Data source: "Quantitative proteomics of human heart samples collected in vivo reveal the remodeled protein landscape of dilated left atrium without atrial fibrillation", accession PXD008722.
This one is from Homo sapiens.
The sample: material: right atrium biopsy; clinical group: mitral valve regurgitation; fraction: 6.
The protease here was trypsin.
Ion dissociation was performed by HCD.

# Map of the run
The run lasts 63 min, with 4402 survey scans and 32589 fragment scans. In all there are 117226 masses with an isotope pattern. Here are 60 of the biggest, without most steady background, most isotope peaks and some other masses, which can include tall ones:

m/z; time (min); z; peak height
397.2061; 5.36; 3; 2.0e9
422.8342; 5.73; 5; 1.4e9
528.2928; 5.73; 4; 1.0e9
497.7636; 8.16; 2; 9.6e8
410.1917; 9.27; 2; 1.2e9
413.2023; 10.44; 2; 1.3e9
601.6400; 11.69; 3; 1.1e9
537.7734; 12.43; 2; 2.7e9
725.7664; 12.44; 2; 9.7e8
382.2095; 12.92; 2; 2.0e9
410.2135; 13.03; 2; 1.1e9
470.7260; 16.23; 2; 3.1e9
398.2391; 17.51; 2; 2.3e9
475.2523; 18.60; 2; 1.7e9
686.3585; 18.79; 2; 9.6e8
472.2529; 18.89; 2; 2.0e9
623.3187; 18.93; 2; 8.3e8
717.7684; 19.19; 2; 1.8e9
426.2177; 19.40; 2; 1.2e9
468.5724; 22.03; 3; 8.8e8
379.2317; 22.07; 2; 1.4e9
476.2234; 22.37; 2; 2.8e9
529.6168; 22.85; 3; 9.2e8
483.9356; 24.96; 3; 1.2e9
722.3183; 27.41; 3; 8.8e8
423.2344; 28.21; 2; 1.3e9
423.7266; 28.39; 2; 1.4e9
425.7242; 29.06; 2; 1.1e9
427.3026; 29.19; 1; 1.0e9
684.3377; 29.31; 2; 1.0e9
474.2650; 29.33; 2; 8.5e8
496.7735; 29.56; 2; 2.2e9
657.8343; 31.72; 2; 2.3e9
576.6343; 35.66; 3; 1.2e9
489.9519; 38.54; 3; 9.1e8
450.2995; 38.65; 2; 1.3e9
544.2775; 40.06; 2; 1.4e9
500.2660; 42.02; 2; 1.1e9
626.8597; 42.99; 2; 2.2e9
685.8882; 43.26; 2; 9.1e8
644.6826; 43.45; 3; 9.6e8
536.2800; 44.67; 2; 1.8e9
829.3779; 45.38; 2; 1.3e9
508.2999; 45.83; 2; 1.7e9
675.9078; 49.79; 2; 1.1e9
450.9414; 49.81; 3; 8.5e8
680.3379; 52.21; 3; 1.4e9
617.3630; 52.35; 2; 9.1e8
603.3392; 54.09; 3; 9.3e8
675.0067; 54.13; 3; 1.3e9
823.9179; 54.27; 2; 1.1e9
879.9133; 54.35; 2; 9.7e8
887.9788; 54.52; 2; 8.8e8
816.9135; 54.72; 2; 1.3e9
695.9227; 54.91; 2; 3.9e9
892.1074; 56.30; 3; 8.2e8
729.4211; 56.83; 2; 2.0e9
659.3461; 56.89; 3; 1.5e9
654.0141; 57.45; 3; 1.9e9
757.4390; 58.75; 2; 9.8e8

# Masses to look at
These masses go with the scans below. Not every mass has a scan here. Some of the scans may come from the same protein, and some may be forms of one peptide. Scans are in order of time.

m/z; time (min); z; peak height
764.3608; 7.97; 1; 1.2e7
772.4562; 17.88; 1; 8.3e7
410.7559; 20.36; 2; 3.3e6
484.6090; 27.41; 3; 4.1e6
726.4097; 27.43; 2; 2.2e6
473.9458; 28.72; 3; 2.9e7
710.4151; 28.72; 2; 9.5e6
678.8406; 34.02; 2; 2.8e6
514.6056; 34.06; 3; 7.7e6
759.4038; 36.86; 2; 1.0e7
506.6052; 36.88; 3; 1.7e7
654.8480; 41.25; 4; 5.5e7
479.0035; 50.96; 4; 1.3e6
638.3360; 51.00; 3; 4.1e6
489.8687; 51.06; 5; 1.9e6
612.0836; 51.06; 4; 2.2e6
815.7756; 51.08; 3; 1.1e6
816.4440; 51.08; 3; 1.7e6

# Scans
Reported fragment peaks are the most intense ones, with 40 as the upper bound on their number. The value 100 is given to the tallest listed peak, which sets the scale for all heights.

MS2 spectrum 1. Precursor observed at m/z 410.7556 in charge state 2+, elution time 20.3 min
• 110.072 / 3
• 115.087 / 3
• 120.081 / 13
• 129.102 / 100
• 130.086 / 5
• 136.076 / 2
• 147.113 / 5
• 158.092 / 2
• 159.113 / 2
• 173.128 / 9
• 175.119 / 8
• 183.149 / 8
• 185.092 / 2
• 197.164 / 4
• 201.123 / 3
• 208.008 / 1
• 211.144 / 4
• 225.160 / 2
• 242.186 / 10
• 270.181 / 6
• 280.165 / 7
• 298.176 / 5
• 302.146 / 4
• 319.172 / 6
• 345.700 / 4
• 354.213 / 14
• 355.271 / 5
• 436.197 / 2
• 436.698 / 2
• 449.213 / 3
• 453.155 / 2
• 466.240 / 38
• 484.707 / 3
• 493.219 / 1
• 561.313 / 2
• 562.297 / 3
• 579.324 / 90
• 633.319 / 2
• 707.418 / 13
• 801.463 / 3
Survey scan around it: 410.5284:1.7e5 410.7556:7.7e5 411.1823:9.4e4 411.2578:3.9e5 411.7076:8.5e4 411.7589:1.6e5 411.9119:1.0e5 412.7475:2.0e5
Possible peptides:
1) IKIFGSR	firm
Fragment matches: 120.08 immonium F; 158.09 y1-NH3; 175.12 y1; 225.16 b2-NH3; 242.19 b2; 302.15 y3-NH3; 319.17 y3; 345.70 y6-NH3^2; 354.21 y6^2; 355.27 b3; 449.21 y4-NH3; 466.24 y4; 561.31 y5-H2O; 562.30 y5-NH3; 579.32 y5; 707.42 y6

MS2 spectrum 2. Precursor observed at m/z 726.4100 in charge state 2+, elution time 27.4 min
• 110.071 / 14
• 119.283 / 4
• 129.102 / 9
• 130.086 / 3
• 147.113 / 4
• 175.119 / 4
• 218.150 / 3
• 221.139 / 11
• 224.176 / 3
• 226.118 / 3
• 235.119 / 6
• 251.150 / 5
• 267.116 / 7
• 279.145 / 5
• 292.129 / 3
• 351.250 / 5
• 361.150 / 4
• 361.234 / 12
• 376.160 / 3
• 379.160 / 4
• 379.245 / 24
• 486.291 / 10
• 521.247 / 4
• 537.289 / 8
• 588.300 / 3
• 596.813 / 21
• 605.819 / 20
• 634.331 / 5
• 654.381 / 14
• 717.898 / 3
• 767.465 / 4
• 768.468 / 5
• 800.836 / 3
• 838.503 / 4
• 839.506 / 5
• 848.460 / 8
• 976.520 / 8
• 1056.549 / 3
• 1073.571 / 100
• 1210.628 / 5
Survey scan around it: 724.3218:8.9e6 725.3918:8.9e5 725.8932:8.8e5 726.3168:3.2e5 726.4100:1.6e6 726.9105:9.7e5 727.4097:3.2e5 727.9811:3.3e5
Possible peptides:
1) KIHPQTIIAGW(diox)R	good
Fragment matches: 110.07 immonium H; 175.12 y1; 224.18 b2-H2O; 226.12 internal PQ; 235.12 internal HP; 251.15 internal IH; 351.25 a3; 361.23 b3-H2O; 376.16 y2-NH3; 379.25 b3; 521.25 y4; 537.29 y9^2; 596.81 y10-H2O^2; 605.82 y10^2; 634.33 y5; 717.90 parent-NH3^2; 848.46 y7; 976.52 y8; 1056.55 y9-NH3; 1073.57 y9; 1210.63 y10

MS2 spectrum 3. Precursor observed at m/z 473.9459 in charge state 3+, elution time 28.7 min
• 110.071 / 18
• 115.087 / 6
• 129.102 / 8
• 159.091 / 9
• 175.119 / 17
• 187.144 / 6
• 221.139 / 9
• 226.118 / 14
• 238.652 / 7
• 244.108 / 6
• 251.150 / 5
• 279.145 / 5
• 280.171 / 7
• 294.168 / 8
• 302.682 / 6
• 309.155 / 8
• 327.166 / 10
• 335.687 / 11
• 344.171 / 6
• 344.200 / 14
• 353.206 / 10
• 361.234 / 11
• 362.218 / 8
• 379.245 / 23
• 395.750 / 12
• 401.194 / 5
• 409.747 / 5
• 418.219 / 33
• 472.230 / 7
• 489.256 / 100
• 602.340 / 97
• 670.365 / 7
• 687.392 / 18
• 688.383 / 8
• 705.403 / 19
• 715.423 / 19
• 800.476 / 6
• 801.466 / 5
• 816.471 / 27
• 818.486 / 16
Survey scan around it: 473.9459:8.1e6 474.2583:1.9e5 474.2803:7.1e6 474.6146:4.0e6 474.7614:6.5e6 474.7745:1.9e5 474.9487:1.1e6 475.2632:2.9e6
Compared with scan 2, this peptide measures about 31.99 Da lighter. Shared peaks include scan 2's b3 and y1. Shifted by that mass: that scan's y4 to 489.26, y5 to 602.34, y7 to 816.47.
Possible peptides:
1) KIHPQTIIAGWR	firm
Fragment matches: 110.07 immonium H; 159.09 immonium W; 175.12 y1; 226.12 internal PQ; 238.65 b4^2; 244.11 internal GW; 251.15 internal IH; 294.17 b5-NH3^2; 302.68 b5^2; 309.16 internal PQT-H2O; 327.17 internal PQT; 344.17 y2-NH3; 344.20 b6-H2O^2; 353.21 b6^2; 361.23 b3-H2O; 362.22 b3-NH3; 379.25 b3; 401.19 y3-NH3; 409.75 b7^2; 418.22 y3; 472.23 y4-NH3; 489.26 y4; 602.34 y5; 687.39 b6-H2O; 688.38 b6-NH3; 705.40 b6; 715.42 y6; 800.48 b7-H2O; 801.47 b7-NH3; 816.47 y7; 818.49 b7

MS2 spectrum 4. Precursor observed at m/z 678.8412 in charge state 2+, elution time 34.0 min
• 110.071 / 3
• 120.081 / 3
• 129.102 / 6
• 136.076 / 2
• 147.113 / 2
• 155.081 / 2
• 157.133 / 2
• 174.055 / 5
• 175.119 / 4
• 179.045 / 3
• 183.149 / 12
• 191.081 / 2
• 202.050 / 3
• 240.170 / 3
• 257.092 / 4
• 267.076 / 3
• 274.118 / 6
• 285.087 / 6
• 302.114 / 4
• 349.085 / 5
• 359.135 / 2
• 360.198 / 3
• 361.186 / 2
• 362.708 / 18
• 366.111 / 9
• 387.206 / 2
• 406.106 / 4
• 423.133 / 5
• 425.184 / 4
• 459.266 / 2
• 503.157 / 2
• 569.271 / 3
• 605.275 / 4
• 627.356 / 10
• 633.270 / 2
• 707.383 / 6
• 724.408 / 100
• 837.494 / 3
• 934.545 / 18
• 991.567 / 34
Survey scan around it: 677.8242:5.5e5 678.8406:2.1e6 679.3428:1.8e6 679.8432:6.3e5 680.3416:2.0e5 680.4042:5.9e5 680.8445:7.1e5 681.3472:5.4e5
Possible peptides:
1) W(diox)M(ox)GPIPPAVNAR	good
Fragment matches: 155.08 internal GP; 175.12 y1; 191.08 a1; 302.11 b2-CH4SO; 359.14 b3-CH4SO; 360.20 y3; 362.71 y7^2; 366.11 b2; 423.13 b3; 459.27 y4; 569.27 b5-CH4SO; 605.28 a5; 627.36 y6; 633.27 b5; 707.38 y7-NH3; 724.41 y7; 837.49 y8; 934.55 y9; 991.57 y10

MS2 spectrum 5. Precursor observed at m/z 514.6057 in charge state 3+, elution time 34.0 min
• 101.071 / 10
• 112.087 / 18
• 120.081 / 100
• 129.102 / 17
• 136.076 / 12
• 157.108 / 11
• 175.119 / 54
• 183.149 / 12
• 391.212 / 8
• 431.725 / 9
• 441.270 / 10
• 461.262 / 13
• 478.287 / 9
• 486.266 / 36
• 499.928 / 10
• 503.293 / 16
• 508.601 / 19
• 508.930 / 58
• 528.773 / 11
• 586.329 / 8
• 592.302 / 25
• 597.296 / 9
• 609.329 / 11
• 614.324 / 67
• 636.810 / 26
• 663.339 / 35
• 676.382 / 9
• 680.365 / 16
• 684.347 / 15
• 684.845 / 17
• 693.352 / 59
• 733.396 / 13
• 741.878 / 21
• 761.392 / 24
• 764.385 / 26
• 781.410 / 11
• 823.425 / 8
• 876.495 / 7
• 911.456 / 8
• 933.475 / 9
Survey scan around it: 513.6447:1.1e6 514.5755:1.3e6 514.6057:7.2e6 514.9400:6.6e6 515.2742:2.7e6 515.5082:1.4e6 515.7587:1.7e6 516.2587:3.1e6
Possible peptides:
1) RISEQFTAMFRR	firm
Fragment matches: 101.07 immonium Q; 112.09 immonium R-NH3; 120.08 immonium F; 157.11 y1-H2O; 175.12 y1; 391.21 y6^2; 431.73 b7^2; 461.26 y3-NH3; 478.29 y3; 486.27 b4; 508.60 parent-H2O^3; 508.93 parent-NH3^3; 528.77 y8^2; 586.33 a5; 592.30 y4-NH3; 597.30 b5-NH3; 609.33 y4; 614.32 b5; 636.81 y10^2; 663.34 y5-NH3; 680.37 y5; 684.35 b11^2; 684.85 y11-NH3^2; 693.35 y11^2; 733.40 a6; 761.39 b6; 764.39 y6-NH3; 781.41 y6; 911.46 y7-NH3; 933.48 b8

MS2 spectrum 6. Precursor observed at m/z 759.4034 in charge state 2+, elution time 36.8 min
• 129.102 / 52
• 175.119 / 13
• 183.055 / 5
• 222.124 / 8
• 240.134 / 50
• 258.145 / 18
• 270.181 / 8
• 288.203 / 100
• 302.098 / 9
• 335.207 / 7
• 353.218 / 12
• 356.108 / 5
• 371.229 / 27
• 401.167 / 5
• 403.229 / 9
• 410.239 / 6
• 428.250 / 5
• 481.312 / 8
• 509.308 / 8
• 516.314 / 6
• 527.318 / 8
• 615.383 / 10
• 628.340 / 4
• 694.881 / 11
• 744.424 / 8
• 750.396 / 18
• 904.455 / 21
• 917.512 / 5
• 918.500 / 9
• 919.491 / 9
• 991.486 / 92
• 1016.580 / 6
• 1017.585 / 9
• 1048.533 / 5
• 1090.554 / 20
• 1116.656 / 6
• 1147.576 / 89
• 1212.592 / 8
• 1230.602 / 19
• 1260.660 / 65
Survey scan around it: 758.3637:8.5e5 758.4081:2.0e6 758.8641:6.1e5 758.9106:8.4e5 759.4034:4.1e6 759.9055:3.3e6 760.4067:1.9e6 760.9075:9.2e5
Possible peptides:
1) EKLGVSC(cam)EVIDLR	firm
Fragment matches: 175.12 y1; 240.13 b2-H2O; 258.15 b2; 270.18 internal LGV; 288.20 y2; 353.22 b3-H2O; 371.23 b3; 403.23 y3; 410.24 b4-H2O; 428.25 b4; 509.31 b5-H2O; 516.31 y4; 527.32 b5; 615.38 y5; 694.88 y12^2; 744.42 y6; 750.40 parent-H2O^2; 904.46 y7; 991.49 y8; 1090.55 y9; 1147.58 y10; 1212.59 b11-H2O; 1230.60 b11; 1260.66 y11

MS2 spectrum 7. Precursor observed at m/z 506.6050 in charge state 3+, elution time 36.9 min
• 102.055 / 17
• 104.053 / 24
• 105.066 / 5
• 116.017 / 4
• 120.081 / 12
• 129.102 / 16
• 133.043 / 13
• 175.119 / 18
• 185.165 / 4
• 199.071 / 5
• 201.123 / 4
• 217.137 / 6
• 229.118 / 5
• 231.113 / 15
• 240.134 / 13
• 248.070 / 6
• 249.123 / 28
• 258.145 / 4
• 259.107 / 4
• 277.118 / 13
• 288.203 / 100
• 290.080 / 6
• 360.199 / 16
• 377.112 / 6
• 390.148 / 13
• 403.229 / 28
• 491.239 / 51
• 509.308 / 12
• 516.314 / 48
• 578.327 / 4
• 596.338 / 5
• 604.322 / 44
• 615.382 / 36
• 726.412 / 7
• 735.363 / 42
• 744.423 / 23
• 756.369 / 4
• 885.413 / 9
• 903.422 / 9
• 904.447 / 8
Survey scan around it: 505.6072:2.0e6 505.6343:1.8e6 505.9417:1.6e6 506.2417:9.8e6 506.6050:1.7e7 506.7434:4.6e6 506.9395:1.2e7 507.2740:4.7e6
Same neutral mass as scan 6, at another charge and at about the same time. The peaks in common include that scan's b2, y1, y2, y3, y4, y5, y6 and y7.
Possible peptides:
1) EKLGVSC(cam)EVIDLR	firm
Fragment matches: 102.06 a1; 133.04 immonium C(cam); 175.12 y1; 201.12 internal EV-CO; 229.12 internal EV; 240.13 b2-H2O; 248.07 internal SC(cam); 258.15 b2; 288.20 y2; 290.08 internal C(cam)E; 377.11 internal SC(cam)E; 403.23 y3; 509.31 b5-H2O; 516.31 y4; 596.34 b6-H2O; 615.38 y5; 726.41 y6-H2O; 744.42 y6; 756.37 b7-H2O; 885.41 b8-H2O; 903.42 b8; 904.45 y7

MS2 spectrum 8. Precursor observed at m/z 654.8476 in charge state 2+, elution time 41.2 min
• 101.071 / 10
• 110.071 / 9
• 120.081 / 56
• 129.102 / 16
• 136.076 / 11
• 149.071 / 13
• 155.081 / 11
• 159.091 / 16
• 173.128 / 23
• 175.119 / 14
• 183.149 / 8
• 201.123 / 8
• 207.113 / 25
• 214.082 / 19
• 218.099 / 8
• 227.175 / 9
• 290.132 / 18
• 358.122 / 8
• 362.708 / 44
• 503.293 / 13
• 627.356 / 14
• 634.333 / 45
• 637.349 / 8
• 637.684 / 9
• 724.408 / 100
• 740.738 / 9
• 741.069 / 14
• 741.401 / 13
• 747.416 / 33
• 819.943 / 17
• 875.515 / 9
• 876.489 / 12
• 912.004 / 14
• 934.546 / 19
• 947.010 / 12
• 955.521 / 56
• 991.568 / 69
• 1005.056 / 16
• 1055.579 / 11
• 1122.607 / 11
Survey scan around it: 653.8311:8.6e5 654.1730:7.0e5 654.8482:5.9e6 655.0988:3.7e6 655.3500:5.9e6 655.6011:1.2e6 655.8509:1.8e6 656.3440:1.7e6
Compared with scan 4, the neutral mass is about 47.99 Da lighter. The peaks in common include that scan's y1, y6, y7, y7^2, y9 and y10.
Possible peptides:
1) WMGPIPPAVNAR	firm
Fragment matches: 159.09 immonium W; 175.12 y1; 290.13 a2; 362.71 y7^2; 627.36 y6; 724.41 y7; 934.55 y9; 991.57 y10; 1122.61 y11
Likely interfering peptide: GSSFQTVSALHRENLNKLMTNLR [z=4] - 503.29 y4; 634.33 y5; 747.42 y6; 875.52 y7

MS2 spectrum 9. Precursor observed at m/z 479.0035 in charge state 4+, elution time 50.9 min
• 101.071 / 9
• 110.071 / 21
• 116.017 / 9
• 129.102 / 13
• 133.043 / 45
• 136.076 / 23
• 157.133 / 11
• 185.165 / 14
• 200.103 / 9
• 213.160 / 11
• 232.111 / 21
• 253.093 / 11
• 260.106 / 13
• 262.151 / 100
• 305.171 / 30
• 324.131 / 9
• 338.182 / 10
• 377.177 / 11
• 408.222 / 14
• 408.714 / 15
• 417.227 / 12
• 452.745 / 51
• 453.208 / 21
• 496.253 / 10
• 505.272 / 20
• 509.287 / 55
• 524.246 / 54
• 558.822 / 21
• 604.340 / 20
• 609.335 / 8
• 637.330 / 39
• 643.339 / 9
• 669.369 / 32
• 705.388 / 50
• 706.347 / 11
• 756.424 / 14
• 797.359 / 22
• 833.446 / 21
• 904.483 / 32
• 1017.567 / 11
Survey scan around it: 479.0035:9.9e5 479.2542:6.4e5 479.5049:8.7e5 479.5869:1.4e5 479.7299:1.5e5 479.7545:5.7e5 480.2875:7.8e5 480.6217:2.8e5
Possible peptides:
1) SLHDALC(cam)VLAQTVKDSR	firm
Fragment matches: 101.07 immonium Q; 110.07 immonium H; 133.04 immonium C(cam); 185.17 internal VL-CO; 200.10 internal AQ; 213.16 internal VL; 232.11 internal C(cam)V-CO; 253.09 internal HD; 260.11 internal C(cam)V; 262.15 y2; 324.13 internal HDA; 338.18 b3; 377.18 y3; 408.22 y7-H2O^2; 408.71 y7-NH3^2; 417.23 y7^2; 452.75 y8^2; 453.21 b4; 496.25 b9-H2O^2; 505.27 y4; 509.29 y9^2; 524.25 b5; 558.82 y10^2; 604.34 y5; 609.34 a6; 637.33 b6; 705.39 y6; 797.36 b7; 833.45 y7; 904.48 y8; 1017.57 y9

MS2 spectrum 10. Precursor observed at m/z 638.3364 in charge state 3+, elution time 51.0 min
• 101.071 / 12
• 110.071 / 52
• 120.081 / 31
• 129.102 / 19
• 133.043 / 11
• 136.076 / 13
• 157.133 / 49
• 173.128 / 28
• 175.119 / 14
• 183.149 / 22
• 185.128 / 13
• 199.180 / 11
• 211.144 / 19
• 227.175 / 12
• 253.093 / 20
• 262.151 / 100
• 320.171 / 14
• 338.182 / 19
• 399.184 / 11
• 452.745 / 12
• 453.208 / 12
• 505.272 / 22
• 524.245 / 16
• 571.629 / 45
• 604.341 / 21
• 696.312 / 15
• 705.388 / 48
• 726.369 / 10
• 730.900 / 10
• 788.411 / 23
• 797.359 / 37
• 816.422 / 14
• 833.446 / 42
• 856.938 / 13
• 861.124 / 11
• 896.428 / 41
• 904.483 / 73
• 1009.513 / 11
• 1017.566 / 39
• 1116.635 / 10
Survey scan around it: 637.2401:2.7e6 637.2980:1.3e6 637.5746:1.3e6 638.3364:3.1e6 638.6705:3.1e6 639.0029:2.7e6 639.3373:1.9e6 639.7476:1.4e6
Same neutral mass as scan 9, at another charge and at about the same time. Shared peaks include that scan's y2, y4, y5, y6, y7, y8, y8^2 and y9.
Possible peptides:
1) SLHDALC(cam)VLAQTVKDSR	firm
Fragment matches: 101.07 immonium Q; 110.07 immonium H; 133.04 immonium C(cam); 157.13 internal AL-CO; 173.13 a2; 175.12 y1; 185.13 internal AL; 253.09 internal HD; 262.15 y2; 320.17 b3-H2O; 338.18 b3; 399.18 b7^2; 452.75 y8^2; 453.21 b4; 505.27 y4; 524.25 b5; 571.63 y15^3; 604.34 y5; 705.39 y6; 730.90 y13^2; 788.41 y14^2; 797.36 b7; 816.42 y7-NH3; 833.45 y7; 856.94 y15^2; 896.43 b8; 904.48 y8; 1009.51 b9; 1017.57 y9; 1116.64 y10

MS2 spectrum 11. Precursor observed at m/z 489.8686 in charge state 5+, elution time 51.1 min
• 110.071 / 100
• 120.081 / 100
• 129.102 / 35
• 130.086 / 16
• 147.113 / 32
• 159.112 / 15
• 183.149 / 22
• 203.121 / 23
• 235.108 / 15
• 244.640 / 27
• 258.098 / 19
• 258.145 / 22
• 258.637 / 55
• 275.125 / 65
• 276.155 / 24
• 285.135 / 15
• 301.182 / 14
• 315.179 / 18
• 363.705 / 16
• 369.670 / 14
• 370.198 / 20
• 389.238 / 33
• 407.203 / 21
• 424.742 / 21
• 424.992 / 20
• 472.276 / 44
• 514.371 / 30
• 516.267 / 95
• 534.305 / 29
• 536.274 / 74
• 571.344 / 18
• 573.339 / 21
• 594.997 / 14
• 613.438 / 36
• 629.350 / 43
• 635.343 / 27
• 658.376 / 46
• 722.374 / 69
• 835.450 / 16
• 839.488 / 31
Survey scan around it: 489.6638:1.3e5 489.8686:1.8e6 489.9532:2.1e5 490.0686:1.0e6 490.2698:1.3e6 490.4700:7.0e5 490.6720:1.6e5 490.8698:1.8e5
Possible peptides:
1) HHLQIPIHFPKDFLSVM(ox)LEK	firm
Fragment matches: 110.07 immonium H; 120.08 immonium F; 129.10 y1-H2O; 130.09 y1-NH3; 147.11 y1; 258.15 y2-H2O; 258.64 b4^2; 275.13 b2; 276.16 y2; 285.14 internal HF; 315.18 b5^2; 363.71 b6^2; 370.20 b3-H2O; 389.24 y3; 472.28 y4-CH4SO; 516.27 b4; 536.27 y4; 571.34 y5-CH4SO; 629.35 b5; 635.34 y5; 658.38 y6-CH4SO; 722.37 y6; 839.49 b7

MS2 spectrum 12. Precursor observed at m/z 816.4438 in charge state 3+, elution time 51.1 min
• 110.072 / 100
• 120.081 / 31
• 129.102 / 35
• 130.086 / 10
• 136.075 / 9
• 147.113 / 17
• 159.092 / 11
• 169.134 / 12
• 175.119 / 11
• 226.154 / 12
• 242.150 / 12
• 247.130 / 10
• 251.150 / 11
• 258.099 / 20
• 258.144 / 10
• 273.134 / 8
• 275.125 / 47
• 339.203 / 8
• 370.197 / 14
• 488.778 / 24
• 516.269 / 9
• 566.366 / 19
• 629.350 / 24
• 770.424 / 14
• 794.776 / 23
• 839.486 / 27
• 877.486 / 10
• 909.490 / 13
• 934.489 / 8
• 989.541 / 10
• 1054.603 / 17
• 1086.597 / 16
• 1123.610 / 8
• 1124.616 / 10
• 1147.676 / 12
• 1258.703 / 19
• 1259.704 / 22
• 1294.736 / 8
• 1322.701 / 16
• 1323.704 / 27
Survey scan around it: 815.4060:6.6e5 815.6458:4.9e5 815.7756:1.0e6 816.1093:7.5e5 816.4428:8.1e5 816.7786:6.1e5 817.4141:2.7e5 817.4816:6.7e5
Possible peptides:
1) HHLQIPIHFPKDFLSVM(ox)LEK selected as M+2	good
Fragment matches: 110.07 immonium H; 120.08 immonium F; 129.10 y1-H2O; 130.09 y1-NH3; 147.11 y1; 226.15 internal PK; 242.15 internal LQ; 247.13 a2; 251.15 internal HL; 258.14 y2-H2O; 275.13 b2; 339.20 internal QIP; 370.20 b3-H2O; 488.78 b8^2; 516.27 b4; 629.35 b5; 839.49 b7; 1123.61 b9; 1124.62 b9 isotope; 1258.70 y11-CH4SO; 1259.70 y11-CH4SO isotope; 1322.70 y11; 1323.70 y11 isotope

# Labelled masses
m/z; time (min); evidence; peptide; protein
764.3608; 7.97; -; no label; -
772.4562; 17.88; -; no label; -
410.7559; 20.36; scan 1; IKIFGSR; CCT2
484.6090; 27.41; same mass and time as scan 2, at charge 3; KIHPQTIIAGW(diox)R; CCT2
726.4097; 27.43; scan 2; KIHPQTIIAGW(diox)R; CCT2
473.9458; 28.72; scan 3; KIHPQTIIAGWR; CCT2
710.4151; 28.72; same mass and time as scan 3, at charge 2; KIHPQTIIAGWR; CCT2
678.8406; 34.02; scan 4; W(diox)M(ox)GPIPPAVNAR; GSTK1
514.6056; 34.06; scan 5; RISEQFTAMFRR; TUBB (or a close relative)
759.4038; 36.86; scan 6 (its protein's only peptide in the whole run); EKLGVSC(cam)EVIDLR; BCKDHB (rests on one peptide)
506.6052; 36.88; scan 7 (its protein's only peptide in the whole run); EKLGVSC(cam)EVIDLR; BCKDHB (rests on one peptide)
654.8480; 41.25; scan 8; WMGPIPPAVNAR; GSTK1
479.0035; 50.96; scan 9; SLHDALC(cam)VLAQTVKDSR; CCT2
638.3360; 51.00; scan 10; SLHDALC(cam)VLAQTVKDSR; CCT2
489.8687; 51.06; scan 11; HHLQIPIHFPKDFLSVM(ox)LEK; GSTK1
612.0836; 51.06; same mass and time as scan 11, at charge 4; HHLQIPIHFPKDFLSVM(ox)LEK; GSTK1
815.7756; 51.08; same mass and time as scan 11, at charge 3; HHLQIPIHFPKDFLSVM(ox)LEK; GSTK1
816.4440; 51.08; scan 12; HHLQIPIHFPKDFLSVM(ox)LEK selected as M+2; GSTK1

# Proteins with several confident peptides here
- Scans 1, 2, 3, 9 and 10: 3 peptides of T-complex protein 1 subunit beta (CCT2, P78371). These scans cover residues 120-131, 249-255 and 389-405 of its 535 residues.
- Scans 4, 8, 11 and 12: 2 peptides of Glutathione S-transferase kappa 1 (GSTK1, Q9Y2Q3). These scans cover residues 75-94 and 214-225 of its 226 residues.